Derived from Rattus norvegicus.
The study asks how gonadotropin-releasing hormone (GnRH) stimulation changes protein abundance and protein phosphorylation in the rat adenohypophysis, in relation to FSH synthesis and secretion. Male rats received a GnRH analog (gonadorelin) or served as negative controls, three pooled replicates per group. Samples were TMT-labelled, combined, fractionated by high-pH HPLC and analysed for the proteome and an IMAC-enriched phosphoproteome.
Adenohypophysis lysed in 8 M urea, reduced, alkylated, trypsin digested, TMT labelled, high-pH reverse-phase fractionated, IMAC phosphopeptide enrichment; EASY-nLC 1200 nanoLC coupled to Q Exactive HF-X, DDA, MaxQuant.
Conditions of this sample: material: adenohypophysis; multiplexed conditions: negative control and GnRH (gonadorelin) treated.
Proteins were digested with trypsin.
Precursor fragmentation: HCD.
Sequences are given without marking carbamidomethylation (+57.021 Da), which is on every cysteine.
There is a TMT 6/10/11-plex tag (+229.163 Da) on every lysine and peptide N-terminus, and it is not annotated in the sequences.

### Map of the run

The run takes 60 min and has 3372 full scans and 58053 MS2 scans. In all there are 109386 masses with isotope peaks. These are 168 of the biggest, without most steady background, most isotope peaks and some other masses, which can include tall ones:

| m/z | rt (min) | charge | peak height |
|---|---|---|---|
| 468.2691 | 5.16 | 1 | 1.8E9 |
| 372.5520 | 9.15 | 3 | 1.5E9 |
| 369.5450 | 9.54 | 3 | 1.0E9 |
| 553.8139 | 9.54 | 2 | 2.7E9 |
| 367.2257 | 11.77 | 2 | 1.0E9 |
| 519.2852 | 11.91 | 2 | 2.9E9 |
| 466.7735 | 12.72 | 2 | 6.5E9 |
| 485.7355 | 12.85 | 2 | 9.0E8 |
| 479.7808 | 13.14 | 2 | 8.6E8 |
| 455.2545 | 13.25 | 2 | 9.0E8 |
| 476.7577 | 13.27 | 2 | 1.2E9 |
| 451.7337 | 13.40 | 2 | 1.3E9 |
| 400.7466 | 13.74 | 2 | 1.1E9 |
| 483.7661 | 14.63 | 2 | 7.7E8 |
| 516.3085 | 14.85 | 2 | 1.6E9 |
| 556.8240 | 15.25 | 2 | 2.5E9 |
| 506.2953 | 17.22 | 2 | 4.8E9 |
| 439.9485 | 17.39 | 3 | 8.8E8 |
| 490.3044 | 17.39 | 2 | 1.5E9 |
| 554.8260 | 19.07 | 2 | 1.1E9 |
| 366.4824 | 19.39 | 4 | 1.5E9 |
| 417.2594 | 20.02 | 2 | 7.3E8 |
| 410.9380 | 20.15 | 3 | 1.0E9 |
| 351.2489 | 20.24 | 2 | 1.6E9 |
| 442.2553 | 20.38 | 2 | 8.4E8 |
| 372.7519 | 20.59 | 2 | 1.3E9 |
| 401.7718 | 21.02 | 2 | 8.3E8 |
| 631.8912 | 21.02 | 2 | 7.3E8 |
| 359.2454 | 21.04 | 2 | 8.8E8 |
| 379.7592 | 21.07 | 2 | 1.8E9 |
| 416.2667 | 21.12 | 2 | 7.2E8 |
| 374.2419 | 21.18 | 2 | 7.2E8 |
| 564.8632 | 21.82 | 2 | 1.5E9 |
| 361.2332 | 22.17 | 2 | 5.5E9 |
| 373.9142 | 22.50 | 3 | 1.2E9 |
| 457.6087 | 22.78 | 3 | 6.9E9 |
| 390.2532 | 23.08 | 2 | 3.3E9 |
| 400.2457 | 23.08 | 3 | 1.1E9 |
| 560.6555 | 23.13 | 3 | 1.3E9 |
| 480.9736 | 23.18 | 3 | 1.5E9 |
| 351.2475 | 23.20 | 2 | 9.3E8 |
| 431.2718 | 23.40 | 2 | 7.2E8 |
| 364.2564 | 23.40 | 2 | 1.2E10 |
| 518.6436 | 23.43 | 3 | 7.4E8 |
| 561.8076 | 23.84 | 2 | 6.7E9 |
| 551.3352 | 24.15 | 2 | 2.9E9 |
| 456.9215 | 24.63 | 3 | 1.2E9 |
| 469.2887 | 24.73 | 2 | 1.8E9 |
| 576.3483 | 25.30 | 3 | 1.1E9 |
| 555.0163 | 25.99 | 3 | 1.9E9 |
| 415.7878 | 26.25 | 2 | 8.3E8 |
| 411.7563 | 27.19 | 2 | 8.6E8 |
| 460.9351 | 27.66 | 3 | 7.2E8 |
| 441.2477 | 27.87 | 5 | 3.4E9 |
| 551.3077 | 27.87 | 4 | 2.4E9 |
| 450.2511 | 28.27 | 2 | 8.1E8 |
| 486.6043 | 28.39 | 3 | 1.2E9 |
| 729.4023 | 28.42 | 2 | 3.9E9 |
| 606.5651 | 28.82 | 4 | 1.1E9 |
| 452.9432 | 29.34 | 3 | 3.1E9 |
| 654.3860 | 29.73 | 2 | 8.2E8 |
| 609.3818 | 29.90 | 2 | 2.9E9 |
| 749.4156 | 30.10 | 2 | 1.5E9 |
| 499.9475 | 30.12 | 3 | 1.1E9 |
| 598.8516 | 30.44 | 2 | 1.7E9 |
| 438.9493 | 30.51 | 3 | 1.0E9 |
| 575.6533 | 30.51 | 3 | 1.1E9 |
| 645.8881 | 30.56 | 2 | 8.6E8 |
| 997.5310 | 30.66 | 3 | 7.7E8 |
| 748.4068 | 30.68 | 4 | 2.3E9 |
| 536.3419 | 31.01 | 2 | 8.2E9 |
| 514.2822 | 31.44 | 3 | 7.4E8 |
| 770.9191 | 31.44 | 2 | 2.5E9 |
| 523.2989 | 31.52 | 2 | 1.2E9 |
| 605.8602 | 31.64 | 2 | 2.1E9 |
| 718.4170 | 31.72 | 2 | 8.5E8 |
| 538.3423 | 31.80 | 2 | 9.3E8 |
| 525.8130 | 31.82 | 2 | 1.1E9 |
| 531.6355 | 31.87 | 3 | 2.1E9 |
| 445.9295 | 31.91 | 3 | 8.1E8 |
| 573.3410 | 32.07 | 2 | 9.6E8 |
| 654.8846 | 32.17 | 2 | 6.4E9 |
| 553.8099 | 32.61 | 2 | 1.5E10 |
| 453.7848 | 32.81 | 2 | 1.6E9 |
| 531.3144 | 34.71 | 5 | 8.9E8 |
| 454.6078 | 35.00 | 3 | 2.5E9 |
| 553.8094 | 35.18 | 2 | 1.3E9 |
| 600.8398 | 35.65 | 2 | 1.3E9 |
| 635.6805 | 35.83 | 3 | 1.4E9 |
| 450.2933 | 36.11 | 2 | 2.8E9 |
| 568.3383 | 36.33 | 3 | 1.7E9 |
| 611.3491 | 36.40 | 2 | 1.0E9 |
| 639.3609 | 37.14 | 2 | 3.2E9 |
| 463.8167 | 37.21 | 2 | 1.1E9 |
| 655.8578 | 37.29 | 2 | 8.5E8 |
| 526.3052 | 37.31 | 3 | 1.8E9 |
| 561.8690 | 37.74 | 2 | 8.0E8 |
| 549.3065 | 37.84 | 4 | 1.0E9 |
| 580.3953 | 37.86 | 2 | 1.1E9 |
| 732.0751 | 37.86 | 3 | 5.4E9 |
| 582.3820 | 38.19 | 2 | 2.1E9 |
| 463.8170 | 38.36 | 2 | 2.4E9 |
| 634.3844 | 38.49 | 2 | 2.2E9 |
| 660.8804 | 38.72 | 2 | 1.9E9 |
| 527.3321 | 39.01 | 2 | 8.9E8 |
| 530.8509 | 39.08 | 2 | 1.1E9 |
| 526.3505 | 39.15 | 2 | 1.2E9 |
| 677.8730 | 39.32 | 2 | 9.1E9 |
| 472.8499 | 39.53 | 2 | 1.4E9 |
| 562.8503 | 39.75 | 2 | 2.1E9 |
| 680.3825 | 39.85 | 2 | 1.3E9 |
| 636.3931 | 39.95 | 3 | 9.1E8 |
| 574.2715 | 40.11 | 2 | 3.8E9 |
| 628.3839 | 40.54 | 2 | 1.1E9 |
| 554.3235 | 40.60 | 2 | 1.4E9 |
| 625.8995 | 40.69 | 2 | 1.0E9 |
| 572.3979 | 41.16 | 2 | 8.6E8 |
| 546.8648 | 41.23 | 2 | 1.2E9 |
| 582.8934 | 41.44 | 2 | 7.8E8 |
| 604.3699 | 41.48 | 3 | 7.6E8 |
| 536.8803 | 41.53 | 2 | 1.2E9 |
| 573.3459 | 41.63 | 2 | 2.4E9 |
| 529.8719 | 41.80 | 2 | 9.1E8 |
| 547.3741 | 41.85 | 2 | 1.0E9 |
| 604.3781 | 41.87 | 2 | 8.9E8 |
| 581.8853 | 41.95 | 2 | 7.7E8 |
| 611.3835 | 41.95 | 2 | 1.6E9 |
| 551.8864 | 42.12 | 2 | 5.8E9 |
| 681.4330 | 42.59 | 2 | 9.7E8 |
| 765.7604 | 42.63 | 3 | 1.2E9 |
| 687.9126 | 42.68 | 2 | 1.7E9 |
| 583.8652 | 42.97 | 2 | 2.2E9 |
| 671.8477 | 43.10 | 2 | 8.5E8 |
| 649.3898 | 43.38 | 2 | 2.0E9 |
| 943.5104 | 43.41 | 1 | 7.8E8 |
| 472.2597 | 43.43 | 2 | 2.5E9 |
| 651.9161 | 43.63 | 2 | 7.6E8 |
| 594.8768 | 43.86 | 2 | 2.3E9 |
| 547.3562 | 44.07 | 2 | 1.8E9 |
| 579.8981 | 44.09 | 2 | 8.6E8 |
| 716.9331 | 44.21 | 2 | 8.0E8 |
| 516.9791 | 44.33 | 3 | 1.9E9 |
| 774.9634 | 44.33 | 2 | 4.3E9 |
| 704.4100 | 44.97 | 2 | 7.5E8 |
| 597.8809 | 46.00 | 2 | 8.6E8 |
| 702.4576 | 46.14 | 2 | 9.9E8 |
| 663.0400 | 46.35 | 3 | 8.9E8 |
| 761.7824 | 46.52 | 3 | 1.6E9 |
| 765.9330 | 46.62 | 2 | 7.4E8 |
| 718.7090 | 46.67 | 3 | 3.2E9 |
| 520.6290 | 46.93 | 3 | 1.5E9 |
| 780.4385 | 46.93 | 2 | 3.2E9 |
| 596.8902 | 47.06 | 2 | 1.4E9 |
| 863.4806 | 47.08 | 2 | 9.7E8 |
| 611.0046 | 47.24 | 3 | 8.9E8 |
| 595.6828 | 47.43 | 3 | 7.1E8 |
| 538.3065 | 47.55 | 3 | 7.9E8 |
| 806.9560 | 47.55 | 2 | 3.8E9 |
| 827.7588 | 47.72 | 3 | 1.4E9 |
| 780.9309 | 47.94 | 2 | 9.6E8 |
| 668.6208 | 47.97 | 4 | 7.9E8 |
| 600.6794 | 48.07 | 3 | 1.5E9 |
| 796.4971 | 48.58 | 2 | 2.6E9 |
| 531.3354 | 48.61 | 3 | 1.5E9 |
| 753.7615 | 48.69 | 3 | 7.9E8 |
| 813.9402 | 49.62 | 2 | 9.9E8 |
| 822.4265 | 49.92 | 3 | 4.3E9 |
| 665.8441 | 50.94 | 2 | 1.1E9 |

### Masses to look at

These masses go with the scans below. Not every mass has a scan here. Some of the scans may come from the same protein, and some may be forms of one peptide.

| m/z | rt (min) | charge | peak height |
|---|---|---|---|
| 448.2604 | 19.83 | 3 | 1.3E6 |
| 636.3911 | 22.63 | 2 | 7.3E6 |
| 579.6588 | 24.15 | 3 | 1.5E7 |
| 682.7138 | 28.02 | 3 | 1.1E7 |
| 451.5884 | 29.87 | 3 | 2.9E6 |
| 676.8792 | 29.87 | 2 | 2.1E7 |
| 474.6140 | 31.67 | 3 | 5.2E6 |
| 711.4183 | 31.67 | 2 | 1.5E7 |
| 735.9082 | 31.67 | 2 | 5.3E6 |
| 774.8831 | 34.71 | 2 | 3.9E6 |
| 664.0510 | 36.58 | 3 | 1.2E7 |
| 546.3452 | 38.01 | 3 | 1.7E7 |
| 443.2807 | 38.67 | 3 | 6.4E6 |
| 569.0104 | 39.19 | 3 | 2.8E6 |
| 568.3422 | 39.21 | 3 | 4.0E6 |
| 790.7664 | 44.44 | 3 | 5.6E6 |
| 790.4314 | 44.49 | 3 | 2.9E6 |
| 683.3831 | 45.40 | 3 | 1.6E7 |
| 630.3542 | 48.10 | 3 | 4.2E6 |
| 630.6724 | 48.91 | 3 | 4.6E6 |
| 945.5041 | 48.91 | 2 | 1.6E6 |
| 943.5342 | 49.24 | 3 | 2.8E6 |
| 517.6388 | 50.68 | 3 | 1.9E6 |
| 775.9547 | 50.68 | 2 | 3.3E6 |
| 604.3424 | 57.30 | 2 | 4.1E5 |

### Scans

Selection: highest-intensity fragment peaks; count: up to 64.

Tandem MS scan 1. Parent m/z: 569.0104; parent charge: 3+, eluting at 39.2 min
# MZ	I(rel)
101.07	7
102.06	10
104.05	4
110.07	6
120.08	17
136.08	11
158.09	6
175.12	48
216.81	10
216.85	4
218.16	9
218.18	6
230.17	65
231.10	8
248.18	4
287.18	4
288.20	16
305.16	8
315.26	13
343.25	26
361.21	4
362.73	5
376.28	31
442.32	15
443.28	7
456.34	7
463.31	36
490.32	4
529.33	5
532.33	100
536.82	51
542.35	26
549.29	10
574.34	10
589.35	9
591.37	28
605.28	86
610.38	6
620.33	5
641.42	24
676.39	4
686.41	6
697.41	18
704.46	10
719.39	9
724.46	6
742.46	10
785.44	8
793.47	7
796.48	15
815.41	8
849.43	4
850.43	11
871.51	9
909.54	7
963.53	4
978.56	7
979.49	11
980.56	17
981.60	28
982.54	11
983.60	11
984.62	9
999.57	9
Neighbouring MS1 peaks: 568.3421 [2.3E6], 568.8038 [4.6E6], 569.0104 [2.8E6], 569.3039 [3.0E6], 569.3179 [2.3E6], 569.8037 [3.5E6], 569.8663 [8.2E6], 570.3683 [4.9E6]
Possible identities:
- VNVVTEQLQSK isolated at M+2	0.99
Ion assignments: 101.07 (immonium Q), 102.06 (immonium E), 230.17 (intact tag), 287.18 (y3-18^2), 376.28 (y1), 443.28 (b2), 463.31 (y2), 542.35 (b3), 574.34 (y3-17), 591.37 (y3), 641.42 (b4), 704.46 (y4), 724.46 (b5-18), 742.46 (b5), 871.51 (b6), 982.54 (b7-17), 999.57 (b7)

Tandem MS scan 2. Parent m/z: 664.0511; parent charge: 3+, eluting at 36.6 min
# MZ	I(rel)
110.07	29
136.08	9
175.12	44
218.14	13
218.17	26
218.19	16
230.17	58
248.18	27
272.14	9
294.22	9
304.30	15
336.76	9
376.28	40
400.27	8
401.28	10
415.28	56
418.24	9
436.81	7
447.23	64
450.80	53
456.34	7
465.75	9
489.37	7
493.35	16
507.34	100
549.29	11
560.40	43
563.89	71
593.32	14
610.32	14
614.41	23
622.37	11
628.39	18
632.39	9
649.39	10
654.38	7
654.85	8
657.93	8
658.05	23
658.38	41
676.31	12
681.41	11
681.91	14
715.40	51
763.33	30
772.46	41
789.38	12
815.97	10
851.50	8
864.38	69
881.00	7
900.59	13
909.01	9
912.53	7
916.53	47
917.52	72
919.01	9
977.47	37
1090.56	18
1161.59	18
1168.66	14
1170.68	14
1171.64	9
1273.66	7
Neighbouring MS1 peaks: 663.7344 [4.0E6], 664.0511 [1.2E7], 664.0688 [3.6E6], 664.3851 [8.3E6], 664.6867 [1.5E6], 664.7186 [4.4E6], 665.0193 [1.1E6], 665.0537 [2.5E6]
Possible identities:
- KLEALITSNDSANR	0.99
Ion assignments: 175.12 (y1), 230.17 (intact tag), 272.14 (y2-17), 294.22 (b1^2), 415.28 (b3^2), 447.23 (y4), 450.80 (b4^2), 507.34 (b5^2), 563.89 (b6^2), 614.41 (b7^2), 657.93 (b8^2), 658.05 (prec-18^3), 658.38 (prec-17^3), 676.31 (y6), 763.33 (y7), 772.46 (b10^2), 815.97 (b11^2), 851.50 (b12^2), 864.38 (y8), 900.59 (b4), 977.47 (y9), 1090.56 (y10), 1161.59 (y11)

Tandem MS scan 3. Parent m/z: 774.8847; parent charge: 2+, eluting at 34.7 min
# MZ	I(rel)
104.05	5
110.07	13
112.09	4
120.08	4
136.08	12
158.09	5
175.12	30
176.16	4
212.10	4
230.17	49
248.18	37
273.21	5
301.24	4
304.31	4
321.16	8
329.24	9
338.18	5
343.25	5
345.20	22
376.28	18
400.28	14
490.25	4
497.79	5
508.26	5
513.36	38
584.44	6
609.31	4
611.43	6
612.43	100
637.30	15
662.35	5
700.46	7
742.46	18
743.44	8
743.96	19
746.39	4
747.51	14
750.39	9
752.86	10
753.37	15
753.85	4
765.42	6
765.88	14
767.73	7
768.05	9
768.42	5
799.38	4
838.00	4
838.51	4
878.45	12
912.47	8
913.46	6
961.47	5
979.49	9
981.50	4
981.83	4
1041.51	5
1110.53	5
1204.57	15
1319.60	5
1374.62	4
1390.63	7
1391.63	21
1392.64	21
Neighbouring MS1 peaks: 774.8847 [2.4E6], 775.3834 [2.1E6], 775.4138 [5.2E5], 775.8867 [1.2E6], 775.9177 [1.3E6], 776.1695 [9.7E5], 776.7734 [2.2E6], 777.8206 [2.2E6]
Possible identities:
- DYELQTMTYR	0.99
Ion assignments: 104.05 (immonium M), 112.09 (immonium R-17), 136.08 (immonium Y), 158.09 (y1-17), 175.12 (y1), 230.17 (intact tag), 321.16 (y2-17), 338.18 (y2), 345.20 (b1), 490.25 (b2-18), 508.26 (b2), 609.31 (a3), 637.30 (b3), 750.39 (b4), 765.88 (prec-18^2), 799.38 (y6), 878.45 (b5), 912.47 (y7), 961.47 (b6-18), 979.49 (b6), 1041.51 (y8), 1110.53 (b7), 1204.57 (y9)

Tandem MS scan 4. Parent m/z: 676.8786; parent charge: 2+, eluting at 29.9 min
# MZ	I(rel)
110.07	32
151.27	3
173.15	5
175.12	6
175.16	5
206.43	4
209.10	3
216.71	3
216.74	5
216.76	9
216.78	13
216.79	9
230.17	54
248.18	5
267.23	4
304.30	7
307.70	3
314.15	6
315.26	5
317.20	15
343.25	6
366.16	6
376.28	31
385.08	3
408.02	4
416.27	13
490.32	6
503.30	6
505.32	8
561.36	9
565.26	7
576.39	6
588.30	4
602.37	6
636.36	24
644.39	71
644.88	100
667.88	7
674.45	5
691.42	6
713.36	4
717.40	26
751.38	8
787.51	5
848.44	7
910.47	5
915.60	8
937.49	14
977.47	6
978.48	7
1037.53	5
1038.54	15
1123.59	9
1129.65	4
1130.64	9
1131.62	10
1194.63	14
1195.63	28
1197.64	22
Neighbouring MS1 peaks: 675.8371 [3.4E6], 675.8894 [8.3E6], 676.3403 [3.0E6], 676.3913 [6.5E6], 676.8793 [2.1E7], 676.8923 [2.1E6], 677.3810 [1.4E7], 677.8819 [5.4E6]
Possible identities:
- SVSVDMEK	0.99
Ion assignments: 230.17 (intact tag), 317.20 (b1), 376.28 (y1), 416.27 (b2), 503.30 (b3), 505.32 (y2), 602.37 (b4), 636.36 (y3), 667.88 (prec-18^2), 717.40 (b5), 751.38 (y4), 848.44 (b6), 937.49 (y6), 977.47 (b7), 978.48 (b7 isotope)

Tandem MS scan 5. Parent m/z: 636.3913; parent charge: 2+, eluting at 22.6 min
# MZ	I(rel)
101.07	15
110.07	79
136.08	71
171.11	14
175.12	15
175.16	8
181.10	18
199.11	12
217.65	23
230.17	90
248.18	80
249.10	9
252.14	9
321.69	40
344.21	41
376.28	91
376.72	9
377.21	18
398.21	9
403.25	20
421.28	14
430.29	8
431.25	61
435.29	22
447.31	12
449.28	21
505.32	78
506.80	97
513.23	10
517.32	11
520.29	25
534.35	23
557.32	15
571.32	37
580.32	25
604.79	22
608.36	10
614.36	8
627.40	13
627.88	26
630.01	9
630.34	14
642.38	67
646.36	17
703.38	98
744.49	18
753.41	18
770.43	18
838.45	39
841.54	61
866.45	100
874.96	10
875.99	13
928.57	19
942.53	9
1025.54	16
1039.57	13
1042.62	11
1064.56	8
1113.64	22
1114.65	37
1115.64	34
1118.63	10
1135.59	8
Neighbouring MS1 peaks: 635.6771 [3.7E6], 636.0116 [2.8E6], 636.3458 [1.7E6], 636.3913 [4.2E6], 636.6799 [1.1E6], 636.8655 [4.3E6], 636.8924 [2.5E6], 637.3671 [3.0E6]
Possible identities:
- NSPPISAK	0.99
Ion assignments: 230.17 (intact tag), 344.21 (b1), 376.28 (y1), 403.25 (a2), 430.29 (y2-17), 431.25 (b2), 447.31 (y2), 517.32 (y3-17), 534.35 (y3), 627.88 (prec-17^2), 744.49 (y5), 841.54 (y6), 928.57 (y7)
Probable second peptide in the scan: SLSEGYPTAQHEK, 3+, precursor 635.68. Ions: 505.32 (y2), 642.38 (y3), 646.36 (b4), 703.38 (b5), 770.43 (y4), 866.45 (b6), 1039.57 (y7), 1135.59 (b9)

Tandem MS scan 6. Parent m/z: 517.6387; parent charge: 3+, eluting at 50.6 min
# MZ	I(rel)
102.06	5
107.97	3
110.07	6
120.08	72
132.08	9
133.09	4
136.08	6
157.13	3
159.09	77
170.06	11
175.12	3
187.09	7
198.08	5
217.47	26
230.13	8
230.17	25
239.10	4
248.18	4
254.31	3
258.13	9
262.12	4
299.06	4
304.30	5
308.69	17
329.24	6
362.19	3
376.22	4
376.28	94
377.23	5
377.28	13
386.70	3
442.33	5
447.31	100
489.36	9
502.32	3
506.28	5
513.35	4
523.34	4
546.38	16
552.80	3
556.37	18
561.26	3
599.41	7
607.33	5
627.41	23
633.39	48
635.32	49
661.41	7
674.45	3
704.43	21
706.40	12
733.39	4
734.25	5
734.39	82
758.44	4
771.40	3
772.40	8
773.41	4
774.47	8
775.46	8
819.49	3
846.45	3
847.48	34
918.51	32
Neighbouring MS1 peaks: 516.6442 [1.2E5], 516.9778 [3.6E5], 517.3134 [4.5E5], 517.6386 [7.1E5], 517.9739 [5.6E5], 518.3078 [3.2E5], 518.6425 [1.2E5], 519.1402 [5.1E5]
Possible identities:
- FEEVLAWAK	0.99
Ion assignments: 102.06 (immonium E), 120.08 (immonium F), 159.09 (immonium W), 230.13 (internal AW-28), 230.17 (intact tag), 258.13 (internal AW), 308.69 (y3-17^2), 376.28 (y1), 447.31 (y2), 506.28 (b2), 607.33 (a3), 633.39 (y3), 635.32 (b3), 704.43 (y4), 706.40 (a4), 734.39 (b4), 819.49 (a5), 847.48 (b5), 918.51 (b6)
Probable second peptide in the scan: VINAFNDGLK, 3+, precursor 516.98. Ions: 442.33 (b2), 489.36 (y2), 546.38 (y3), 556.37 (b3), 627.41 (b4), 661.41 (y4), 774.47 (b5), 775.46 (y5)

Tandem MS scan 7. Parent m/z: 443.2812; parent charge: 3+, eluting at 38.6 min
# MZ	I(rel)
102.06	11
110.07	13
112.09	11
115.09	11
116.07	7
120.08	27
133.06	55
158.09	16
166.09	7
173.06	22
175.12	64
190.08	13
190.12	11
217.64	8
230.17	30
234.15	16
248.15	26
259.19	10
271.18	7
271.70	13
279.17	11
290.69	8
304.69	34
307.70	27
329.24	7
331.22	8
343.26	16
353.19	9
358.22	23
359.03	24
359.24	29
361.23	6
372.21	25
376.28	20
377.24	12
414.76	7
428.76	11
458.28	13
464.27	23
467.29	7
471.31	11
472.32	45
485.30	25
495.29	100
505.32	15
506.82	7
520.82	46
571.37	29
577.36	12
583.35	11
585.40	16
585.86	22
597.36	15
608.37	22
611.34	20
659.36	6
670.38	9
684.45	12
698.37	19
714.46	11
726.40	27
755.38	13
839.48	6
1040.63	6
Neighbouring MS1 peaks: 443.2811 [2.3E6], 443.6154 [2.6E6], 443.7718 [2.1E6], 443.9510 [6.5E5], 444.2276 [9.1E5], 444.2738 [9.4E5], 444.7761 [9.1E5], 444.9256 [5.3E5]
Possible identities:
- LRDEILALR	0.65
- VERLEIALR	0.35
The evidence is split between these peptides.
Ion assignments, assuming the first: 102.06 (immonium E), 112.09 (immonium R-17), 158.09 (y1-17), 175.12 (y1), 230.17 (intact tag), 271.18 (y2-17), 307.70 (b3^2), 343.26 (b1), 359.24 (y3), 372.21 (b4^2), 428.76 (b5^2), 472.32 (y4), 485.30 (b6^2), 520.82 (b7^2), 577.36 (b8^2), 585.40 (y5), 597.36 (b3-17), 714.46 (y6), 726.40 (b4-17), 839.48 (b5-17), 1040.63 (b7)

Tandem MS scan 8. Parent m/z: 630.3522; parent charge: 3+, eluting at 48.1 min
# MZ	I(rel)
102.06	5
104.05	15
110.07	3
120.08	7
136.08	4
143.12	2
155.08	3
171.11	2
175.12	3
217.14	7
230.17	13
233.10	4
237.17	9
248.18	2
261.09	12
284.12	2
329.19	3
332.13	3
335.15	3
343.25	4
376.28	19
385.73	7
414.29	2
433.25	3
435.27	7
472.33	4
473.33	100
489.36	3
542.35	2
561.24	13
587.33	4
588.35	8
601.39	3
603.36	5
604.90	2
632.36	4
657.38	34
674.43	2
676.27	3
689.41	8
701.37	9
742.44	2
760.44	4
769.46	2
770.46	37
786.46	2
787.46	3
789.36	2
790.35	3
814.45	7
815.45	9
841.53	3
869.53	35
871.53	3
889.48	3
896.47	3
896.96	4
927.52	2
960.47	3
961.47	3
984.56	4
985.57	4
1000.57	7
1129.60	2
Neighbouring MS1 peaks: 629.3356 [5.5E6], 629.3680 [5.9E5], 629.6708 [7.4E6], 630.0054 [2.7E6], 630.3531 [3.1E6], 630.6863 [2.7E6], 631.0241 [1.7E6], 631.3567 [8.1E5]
Possible identities:
- LAQDLVMEATDPK	0.99
Ion assignments: 102.06 (immonium E), 104.05 (immonium M), 230.17 (intact tag), 233.10 (internal ME-28), 237.17 (y2^2), 261.09 (internal ME), 332.13 (internal MEA), 343.25 (b1), 376.28 (y1), 414.29 (b2), 473.33 (y2), 542.35 (b3), 588.35 (y3), 657.38 (b4), 689.41 (y4), 760.44 (y5), 770.46 (b5), 841.53 (a6), 869.53 (b6), 889.48 (y6), 1000.57 (b7), 1129.60 (b8)

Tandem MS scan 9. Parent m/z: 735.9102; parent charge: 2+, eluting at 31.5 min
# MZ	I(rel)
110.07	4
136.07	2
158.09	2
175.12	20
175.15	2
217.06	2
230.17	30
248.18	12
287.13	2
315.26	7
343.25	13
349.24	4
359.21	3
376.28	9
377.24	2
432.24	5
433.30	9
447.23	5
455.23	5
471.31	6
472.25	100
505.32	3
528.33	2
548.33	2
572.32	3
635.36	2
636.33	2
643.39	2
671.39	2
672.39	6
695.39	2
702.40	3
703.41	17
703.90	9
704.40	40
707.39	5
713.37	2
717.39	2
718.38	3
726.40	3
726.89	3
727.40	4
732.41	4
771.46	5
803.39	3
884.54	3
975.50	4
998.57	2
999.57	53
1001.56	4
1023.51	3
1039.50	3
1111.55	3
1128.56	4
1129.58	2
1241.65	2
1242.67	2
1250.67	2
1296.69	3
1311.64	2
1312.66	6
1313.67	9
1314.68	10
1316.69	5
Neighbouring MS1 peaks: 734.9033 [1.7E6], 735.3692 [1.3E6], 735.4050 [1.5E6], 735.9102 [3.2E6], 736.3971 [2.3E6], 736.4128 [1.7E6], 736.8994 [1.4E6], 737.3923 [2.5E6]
Possible identities:
- IQGGSVLDPAER	0.99
Ion assignments: 158.09 (y1-17), 175.12 (y1), 230.17 (intact tag), 287.13 (y2-17), 315.26 (a1), 343.25 (b1), 455.23 (y4-17), 471.31 (b2), 472.25 (y4), 528.33 (b3), 672.39 (b5), 727.40 (prec-17^2), 771.46 (b6), 884.54 (b7), 999.57 (b8), 1111.55 (y11-17), 1128.56 (y11)

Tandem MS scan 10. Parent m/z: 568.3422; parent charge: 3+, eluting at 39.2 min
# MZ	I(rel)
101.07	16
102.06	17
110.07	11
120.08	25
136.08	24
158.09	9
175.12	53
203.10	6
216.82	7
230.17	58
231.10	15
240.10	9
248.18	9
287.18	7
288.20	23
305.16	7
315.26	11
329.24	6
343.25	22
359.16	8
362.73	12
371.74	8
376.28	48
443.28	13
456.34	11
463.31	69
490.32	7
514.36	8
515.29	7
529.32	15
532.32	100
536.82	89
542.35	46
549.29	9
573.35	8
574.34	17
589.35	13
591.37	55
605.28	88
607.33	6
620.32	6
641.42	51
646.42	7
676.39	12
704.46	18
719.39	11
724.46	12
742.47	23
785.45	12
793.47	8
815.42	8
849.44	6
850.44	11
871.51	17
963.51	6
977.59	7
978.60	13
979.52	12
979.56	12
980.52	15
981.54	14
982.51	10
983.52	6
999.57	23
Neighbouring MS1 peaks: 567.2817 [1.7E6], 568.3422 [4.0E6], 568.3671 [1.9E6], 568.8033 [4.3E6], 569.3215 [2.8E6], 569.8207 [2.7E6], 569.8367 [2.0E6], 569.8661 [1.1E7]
Possible identities:
- VNVVTEQLQSK	0.99
Ion assignments: 101.07 (immonium Q), 102.06 (immonium E), 230.17 (intact tag), 287.18 (y3-18^2), 329.24 (b1), 359.16 (internal TEQ), 376.28 (y1), 443.28 (b2), 463.31 (y2), 514.36 (a3), 542.35 (b3), 573.35 (y3-18), 574.34 (y3-17), 591.37 (y3), 641.42 (b4), 704.46 (y4), 724.46 (b5-18), 742.47 (b5), 871.51 (b6), 999.57 (b7)

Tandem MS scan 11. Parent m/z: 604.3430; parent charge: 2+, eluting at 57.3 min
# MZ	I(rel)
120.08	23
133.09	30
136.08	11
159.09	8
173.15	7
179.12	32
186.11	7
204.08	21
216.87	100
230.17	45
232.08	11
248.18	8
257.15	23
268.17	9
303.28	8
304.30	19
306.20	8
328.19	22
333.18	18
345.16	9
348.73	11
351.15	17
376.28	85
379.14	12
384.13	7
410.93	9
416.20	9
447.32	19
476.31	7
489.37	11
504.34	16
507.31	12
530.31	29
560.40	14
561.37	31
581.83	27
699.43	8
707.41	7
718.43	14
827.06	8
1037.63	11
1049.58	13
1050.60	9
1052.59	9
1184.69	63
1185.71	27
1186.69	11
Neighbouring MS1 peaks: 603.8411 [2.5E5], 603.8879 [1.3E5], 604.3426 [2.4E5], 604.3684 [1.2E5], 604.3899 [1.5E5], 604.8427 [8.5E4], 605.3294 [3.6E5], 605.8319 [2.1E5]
Possible identities: unidentified

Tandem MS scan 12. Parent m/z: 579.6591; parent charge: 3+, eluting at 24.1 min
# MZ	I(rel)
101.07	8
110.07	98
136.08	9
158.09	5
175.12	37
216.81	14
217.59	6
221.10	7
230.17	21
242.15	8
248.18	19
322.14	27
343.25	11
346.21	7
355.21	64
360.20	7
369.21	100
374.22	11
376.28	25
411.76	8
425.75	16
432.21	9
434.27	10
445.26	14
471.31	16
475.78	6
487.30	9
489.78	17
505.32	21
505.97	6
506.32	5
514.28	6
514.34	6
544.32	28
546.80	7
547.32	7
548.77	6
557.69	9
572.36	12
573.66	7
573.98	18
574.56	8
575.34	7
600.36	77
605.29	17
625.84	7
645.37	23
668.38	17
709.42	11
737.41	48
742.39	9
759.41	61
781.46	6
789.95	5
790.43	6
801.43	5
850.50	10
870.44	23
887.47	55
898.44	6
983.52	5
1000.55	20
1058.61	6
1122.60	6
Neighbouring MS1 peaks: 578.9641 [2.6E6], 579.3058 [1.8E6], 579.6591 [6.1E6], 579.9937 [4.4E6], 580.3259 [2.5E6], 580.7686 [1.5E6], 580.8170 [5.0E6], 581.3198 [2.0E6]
Possible identities:
- IQEHLQNTGLAQR	0.99
Ion assignments: 101.07 (immonium Q), 110.07 (immonium H), 158.09 (y1-17), 175.12 (y1), 230.17 (intact tag), 242.15 (internal LQ), 343.25 (b1), 360.20 (b4-18^2), 369.21 (b4^2), 374.22 (y3), 425.75 (b5^2), 471.31 (b2), 487.30 (y4), 489.78 (b6^2), 544.32 (y5), 546.80 (b7^2), 572.36 (a3), 573.66 (prec-18^3), 573.98 (prec-17^3), 600.36 (b3), 625.84 (b9^2), 645.37 (y6), 709.42 (a4), 737.41 (b4), 742.39 (y7-17), 759.41 (y7), 850.50 (b5), 870.44 (y8-17), 887.47 (y8), 983.52 (y9-17), 1000.55 (y9)

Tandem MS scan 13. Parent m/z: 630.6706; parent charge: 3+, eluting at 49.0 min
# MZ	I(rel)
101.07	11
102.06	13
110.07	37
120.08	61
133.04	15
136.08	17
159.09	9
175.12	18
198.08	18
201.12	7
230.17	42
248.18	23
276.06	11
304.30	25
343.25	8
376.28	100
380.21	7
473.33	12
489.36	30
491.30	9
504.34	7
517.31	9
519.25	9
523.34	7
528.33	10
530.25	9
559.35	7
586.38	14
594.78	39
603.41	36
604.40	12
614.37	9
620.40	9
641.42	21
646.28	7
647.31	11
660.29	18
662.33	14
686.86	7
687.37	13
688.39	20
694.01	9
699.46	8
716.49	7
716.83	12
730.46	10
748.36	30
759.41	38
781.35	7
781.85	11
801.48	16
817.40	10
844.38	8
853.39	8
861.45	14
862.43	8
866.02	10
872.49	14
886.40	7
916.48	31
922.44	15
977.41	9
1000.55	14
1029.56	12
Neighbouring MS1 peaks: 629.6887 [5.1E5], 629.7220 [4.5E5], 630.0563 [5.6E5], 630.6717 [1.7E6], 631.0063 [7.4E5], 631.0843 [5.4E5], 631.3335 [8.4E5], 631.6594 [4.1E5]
Possible identities:
- LQGLCDLLTQTENR	0.99
Ion assignments: 101.07 (immonium Q), 102.06 (immonium E), 133.04 (immonium C(cam)), 175.12 (y1), 230.17 (intact tag), 343.25 (b1), 519.25 (y4), 528.33 (b3), 641.42 (b4), 647.31 (y5), 748.36 (y6), 861.45 (y7), 916.48 (b6), 1029.56 (b7)

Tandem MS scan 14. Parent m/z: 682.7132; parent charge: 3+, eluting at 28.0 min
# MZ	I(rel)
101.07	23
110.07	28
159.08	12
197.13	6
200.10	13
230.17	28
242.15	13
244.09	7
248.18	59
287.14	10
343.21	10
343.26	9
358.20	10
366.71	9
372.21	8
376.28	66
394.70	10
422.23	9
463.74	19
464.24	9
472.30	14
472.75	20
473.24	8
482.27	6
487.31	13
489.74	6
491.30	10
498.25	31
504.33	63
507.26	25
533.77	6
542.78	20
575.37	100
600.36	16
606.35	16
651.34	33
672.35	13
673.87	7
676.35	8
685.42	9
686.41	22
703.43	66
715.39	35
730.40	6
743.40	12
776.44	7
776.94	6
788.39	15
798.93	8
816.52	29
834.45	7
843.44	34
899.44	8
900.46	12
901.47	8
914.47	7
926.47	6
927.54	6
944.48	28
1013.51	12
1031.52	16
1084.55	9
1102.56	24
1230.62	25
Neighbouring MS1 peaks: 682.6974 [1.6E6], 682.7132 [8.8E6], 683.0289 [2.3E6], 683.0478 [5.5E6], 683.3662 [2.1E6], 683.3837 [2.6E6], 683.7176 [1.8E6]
Possible identities:
- LEQDQTSAQLQAQK	0.99
Ion assignments: 101.07 (immonium Q), 159.08 (internal SA), 200.10 (internal AQ), 230.17 (intact tag), 242.15 (internal QL), 244.09 (internal QD), 287.14 (internal SAQ), 343.26 (b1), 376.28 (y1), 472.30 (b2), 487.31 (y2-17), 504.33 (y2), 575.37 (y3), 600.36 (b3), 685.42 (y4-18), 686.41 (y4-17), 703.43 (y4), 715.39 (b4), 816.52 (y5), 843.44 (b5), 926.47 (b6-18), 927.54 (y6-17), 1013.51 (b7-18), 1031.52 (b7), 1084.55 (b8-18), 1102.56 (b8), 1230.62 (b9)

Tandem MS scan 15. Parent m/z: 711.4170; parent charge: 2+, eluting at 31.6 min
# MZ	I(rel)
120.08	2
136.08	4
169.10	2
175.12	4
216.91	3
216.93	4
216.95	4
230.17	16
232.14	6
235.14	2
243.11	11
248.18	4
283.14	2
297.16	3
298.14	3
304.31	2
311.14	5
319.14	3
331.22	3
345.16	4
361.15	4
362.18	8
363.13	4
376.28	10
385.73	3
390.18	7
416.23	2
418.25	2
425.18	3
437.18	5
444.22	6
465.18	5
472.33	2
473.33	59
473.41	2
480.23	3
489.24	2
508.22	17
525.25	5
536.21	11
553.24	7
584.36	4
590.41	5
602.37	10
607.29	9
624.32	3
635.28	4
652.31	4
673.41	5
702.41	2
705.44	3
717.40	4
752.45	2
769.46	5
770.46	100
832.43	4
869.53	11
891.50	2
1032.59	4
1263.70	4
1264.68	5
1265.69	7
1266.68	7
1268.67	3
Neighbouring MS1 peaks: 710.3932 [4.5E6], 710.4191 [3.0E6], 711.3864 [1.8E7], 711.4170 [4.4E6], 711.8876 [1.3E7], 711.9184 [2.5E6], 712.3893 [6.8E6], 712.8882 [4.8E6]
Possible identities:
- TSLADDTLK	0.90
Ion assignments: 230.17 (intact tag), 331.22 (b1), 376.28 (y1), 418.25 (b2), 584.36 (b4-18), 590.41 (y3), 602.37 (b4), 702.41 (prec-18^2), 705.44 (y4), 717.40 (b5), 832.43 (b6), 891.50 (y6)

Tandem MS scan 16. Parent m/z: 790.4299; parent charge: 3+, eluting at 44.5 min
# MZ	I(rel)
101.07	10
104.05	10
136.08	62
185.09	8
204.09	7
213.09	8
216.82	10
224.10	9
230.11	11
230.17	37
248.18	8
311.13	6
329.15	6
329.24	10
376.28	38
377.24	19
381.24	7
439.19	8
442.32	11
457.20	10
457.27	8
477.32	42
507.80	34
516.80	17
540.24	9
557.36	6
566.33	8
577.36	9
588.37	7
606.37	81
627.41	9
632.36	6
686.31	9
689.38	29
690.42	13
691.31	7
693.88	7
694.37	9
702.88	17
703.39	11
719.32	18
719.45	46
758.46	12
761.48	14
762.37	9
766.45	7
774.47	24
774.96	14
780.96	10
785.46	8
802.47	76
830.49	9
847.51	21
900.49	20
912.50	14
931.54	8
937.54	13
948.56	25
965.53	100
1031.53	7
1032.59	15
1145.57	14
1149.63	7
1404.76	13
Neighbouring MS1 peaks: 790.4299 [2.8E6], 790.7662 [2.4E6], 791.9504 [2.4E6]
Possible identities:
- FPASGLYPSGSQTQIETK	0.99
Ion assignments: 101.07 (immonium Q), 136.08 (immonium Y), 185.09 (internal PS), 230.11 (internal QT), 230.17 (intact tag), 329.15 (internal PSGS), 376.28 (y1), 377.24 (b1), 457.20 (internal PSGSQ), 477.32 (y2), 606.37 (y3), 632.36 (b4), 689.38 (b5), 693.88 (y11-18^2), 694.37 (y11-17^2), 702.88 (y11^2), 719.45 (y4), 774.47 (a6), 802.47 (b6), 830.49 (y5-17), 847.51 (y5), 937.54 (a7), 948.56 (y6), 965.53 (b7), 1404.76 (y11)

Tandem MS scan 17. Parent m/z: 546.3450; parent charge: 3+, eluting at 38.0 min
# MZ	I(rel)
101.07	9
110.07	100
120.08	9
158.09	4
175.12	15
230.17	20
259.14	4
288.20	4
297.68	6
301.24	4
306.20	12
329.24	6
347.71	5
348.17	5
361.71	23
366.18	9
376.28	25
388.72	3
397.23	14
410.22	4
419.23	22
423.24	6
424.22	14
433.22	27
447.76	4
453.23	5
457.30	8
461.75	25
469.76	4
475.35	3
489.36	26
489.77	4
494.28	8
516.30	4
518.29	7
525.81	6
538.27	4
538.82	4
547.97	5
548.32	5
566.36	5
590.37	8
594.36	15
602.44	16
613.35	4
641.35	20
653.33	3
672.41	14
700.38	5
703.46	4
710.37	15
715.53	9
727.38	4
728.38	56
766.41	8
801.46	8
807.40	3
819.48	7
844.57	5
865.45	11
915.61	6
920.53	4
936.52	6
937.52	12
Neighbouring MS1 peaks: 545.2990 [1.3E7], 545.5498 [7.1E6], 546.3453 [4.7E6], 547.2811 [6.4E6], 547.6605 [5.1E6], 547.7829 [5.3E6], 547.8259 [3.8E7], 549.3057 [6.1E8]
Possible identities:
- LNHQAELLLK	0.99
Ion assignments: 101.07 (immonium Q), 110.07 (immonium H), 230.17 (intact tag), 297.68 (b3^2), 361.71 (b4^2), 376.28 (y1), 388.72 (b5-17^2), 397.23 (b5^2), 457.30 (b2), 461.75 (b6^2), 489.36 (y2), 518.29 (b7^2), 566.36 (a3), 594.36 (b3), 602.44 (y3), 715.53 (y4), 844.57 (y5), 915.61 (y6)

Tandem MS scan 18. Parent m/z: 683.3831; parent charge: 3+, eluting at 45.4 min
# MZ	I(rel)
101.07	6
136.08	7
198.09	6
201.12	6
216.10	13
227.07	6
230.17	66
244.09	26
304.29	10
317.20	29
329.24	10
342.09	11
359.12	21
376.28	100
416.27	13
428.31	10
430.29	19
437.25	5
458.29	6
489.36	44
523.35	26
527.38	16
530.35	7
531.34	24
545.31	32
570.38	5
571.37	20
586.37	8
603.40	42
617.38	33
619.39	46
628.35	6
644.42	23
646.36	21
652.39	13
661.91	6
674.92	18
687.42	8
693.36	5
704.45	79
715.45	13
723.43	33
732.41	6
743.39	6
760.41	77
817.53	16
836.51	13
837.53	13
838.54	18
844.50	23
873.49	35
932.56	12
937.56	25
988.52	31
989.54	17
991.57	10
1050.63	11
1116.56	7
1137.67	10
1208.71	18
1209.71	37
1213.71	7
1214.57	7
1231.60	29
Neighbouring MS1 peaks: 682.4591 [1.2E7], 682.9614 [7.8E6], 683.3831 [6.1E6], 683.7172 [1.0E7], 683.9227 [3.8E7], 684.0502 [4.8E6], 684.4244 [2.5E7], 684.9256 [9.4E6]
Possible identities:
- SVETNIDQDITNLK	0.99
Ion assignments: 101.07 (immonium Q), 198.09 (internal TN-18), 216.10 (internal TN), 230.17 (intact tag), 244.09 (internal DQ), 317.20 (b1), 359.12 (internal DQD), 376.28 (y1), 416.27 (b2), 489.36 (y2), 545.31 (b3), 586.37 (y3-17), 603.40 (y3), 628.35 (b4-18), 646.36 (b4), 687.42 (y4-17), 704.45 (y4), 732.41 (a5), 760.41 (b5), 817.53 (y5), 873.49 (b6), 932.56 (y6), 988.52 (b7), 1214.57 (b9-17), 1231.60 (b9)
Probable second peptide in the scan: SLTIAEFK, 2+, precursor 683.92. Ions: 430.29 (b2), 523.35 (y2), 531.34 (b3), 644.42 (b4), 652.39 (y3), 715.45 (b5), 723.43 (y4), 836.51 (y5), 844.50 (b6), 937.56 (y6), 991.57 (b7)

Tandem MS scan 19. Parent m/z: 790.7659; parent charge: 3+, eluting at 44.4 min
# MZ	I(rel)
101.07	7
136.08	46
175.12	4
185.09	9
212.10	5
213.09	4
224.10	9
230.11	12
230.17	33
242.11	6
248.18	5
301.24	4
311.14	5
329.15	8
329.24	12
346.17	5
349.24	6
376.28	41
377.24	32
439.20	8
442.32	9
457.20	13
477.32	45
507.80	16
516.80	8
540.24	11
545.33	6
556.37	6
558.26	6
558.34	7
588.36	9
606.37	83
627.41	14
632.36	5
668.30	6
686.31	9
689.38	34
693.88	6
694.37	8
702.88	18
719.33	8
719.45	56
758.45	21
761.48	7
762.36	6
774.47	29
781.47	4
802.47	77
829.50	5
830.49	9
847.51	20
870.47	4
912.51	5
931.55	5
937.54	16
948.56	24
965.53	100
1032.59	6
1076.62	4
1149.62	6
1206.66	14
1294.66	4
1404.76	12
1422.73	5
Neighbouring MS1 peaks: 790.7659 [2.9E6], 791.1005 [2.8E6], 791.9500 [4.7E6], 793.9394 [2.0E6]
Possible identities:
- FPASGLYPSGSQTQIETK isolated at M+1	0.99
Ion assignments: 101.07 (immonium Q), 136.08 (immonium Y), 185.09 (internal PS), 212.10 (internal QT-18), 224.10 (internal PSG-18), 230.11 (internal QT), 230.17 (intact tag), 242.11 (internal PSG), 329.15 (internal PSGS), 349.24 (a1), 376.28 (y1), 377.24 (b1), 457.20 (internal PSGSQ), 477.32 (y2), 545.33 (b3), 588.36 (y3-18), 606.37 (y3), 632.36 (b4), 689.38 (b5), 693.88 (y11-18^2), 694.37 (y11-17^2), 702.88 (y11^2), 719.45 (y4), 774.47 (a6), 802.47 (b6), 829.50 (y5-18), 847.51 (y5), 937.54 (a7), 948.56 (y6), 965.53 (b7), 1076.62 (y7), 1149.62 (b9), 1404.76 (y11)

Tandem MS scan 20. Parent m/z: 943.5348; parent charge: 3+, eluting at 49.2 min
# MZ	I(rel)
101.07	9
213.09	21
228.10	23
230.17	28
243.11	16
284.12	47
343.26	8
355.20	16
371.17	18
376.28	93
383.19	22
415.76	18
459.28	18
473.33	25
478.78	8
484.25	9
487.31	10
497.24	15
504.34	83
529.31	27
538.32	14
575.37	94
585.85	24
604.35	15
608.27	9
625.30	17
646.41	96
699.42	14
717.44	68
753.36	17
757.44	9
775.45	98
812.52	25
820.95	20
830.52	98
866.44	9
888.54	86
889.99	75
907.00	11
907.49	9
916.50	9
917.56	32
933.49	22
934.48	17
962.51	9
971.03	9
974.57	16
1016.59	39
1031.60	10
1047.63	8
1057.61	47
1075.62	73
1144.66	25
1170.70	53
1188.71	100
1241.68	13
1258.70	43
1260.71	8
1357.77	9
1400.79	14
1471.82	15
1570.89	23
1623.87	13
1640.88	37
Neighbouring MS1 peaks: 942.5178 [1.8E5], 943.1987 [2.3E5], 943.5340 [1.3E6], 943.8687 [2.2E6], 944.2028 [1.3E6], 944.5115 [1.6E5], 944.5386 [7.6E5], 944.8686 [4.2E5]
Possible identities:
- LSSSLISGTLPDAVNQQLEAAQK	0.99
Ion assignments: 101.07 (immonium Q), 213.09 (internal PD), 230.17 (intact tag), 243.11 (internal NQ), 284.12 (internal PDA), 343.26 (b1), 371.17 (internal NQQ), 376.28 (y1), 383.19 (internal PDAV), 484.25 (internal NQQL), 487.31 (y2-17), 497.24 (internal PDAVN), 504.34 (y2), 575.37 (y3), 604.35 (b4), 625.30 (internal PDAVNQ), 646.41 (y4), 699.42 (b5-18), 717.44 (b5), 757.44 (y5-18), 775.45 (y5), 820.95 (y13^2), 830.52 (b6), 888.54 (y6), 917.56 (b7), 974.57 (b8), 1016.59 (y7), 1047.63 (a9), 1057.61 (b9-18), 1075.62 (b9), 1144.66 (y8), 1170.70 (b10-18), 1188.71 (b10), 1241.68 (y9-17), 1258.70 (y9), 1357.77 (y10), 1400.79 (b12), 1471.82 (b13), 1570.89 (b14), 1623.87 (y13-17), 1640.88 (y13)

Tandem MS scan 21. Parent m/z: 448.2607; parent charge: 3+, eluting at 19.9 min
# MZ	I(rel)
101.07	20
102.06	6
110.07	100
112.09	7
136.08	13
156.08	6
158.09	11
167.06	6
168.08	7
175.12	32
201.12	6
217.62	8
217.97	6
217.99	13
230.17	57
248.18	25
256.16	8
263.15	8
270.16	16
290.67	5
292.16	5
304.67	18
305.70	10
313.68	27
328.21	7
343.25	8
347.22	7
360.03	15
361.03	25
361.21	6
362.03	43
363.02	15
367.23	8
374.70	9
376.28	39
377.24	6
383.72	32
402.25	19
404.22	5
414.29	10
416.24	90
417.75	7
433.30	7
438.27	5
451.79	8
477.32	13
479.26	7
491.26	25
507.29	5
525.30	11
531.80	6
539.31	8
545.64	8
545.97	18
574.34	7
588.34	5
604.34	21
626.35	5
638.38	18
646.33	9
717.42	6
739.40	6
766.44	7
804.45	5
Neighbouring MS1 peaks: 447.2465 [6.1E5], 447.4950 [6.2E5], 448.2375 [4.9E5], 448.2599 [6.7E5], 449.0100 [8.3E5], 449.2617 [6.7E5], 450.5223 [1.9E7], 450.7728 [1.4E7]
Possible identities:
- TAHSLLSAGTR	0.99
Ion assignments: 110.07 (immonium H), 112.09 (immonium R-17), 158.09 (y1-17), 175.12 (y1), 230.17 (intact tag), 270.16 (b3^2), 304.67 (b4-18^2), 313.68 (b4^2), 361.21 (b5-18^2), 402.25 (b2), 404.22 (y4), 417.75 (b6-18^2), 491.26 (y5), 525.30 (b9-18^2), 539.31 (b3), 604.34 (y6), 626.35 (b4), 717.42 (y7), 804.45 (y8)

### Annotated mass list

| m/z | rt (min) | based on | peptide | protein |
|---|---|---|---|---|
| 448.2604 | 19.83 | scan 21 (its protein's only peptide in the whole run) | TAHSLLSAGTR | Trappc10 (rests on one peptide) |
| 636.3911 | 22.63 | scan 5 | NSPPISAK | Dst |
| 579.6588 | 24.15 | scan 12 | IQEHLQNTGLAQR | Htt |
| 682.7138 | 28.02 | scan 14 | LEQDQTSAQLQAQK | Dst |
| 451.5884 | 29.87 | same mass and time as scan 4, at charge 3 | SVSVDMEK | Dst |
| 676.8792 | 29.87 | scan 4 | SVSVDMEK | Dst |
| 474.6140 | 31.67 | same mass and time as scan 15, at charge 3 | TSLADDTLK | Dst |
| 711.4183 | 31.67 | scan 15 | TSLADDTLK | Dst |
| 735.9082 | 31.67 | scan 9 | IQGGSVLDPAER | Dst |
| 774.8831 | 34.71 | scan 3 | DYELQTMTYR | Dst |
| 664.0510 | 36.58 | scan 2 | KLEALITSNDSANR | Dst |
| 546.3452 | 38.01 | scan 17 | LNHQAELLLK | Dst |
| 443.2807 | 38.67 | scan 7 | LRDEILALR (uncertain) | Dst, if the peptide is right |
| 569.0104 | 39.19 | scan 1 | VNVVTEQLQSK isolated at M+2 | Dst |
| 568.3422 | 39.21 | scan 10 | VNVVTEQLQSK | Dst |
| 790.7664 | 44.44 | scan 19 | FPASGLYPSGSQTQIETK isolated at M+1 | Dst |
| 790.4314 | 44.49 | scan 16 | FPASGLYPSGSQTQIETK | Dst |
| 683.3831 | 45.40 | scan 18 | SVETNIDQDITNLK | Dst |
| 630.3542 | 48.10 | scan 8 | LAQDLVMEATDPK | Dst |
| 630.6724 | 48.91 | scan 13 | LQGLCDLLTQTENR | Dst |
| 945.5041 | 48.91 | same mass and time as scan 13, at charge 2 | LQGLCDLLTQTENR | Dst |
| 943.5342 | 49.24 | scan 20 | LSSSLISGTLPDAVNQQLEAAQK | Dst |
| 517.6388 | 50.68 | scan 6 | FEEVLAWAK | Dst |
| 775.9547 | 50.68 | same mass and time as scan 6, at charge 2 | FEEVLAWAK | Dst |
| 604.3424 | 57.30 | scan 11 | unassigned | - |

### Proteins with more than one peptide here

- Scans 1, 2, 3, 4, 5, 6, 8, 9, 10, 13, 14, 15, 16, 17, 18, 19 and 20: 15 peptides of Dystonin (Dst, A0A8I5ZQD4). These scans cover residues 191-202, 1541-1550, 3737-3750, 4852-4874, 4964-4971, 5136-5146, 5217-5229, 5313-5326, 5952-5965, 6183-6190, 6420-6429, 6653-6666, 6868-6876, 7105-7113 and 7217-7234 of its 7701 residues. Scan 7 may belong here too.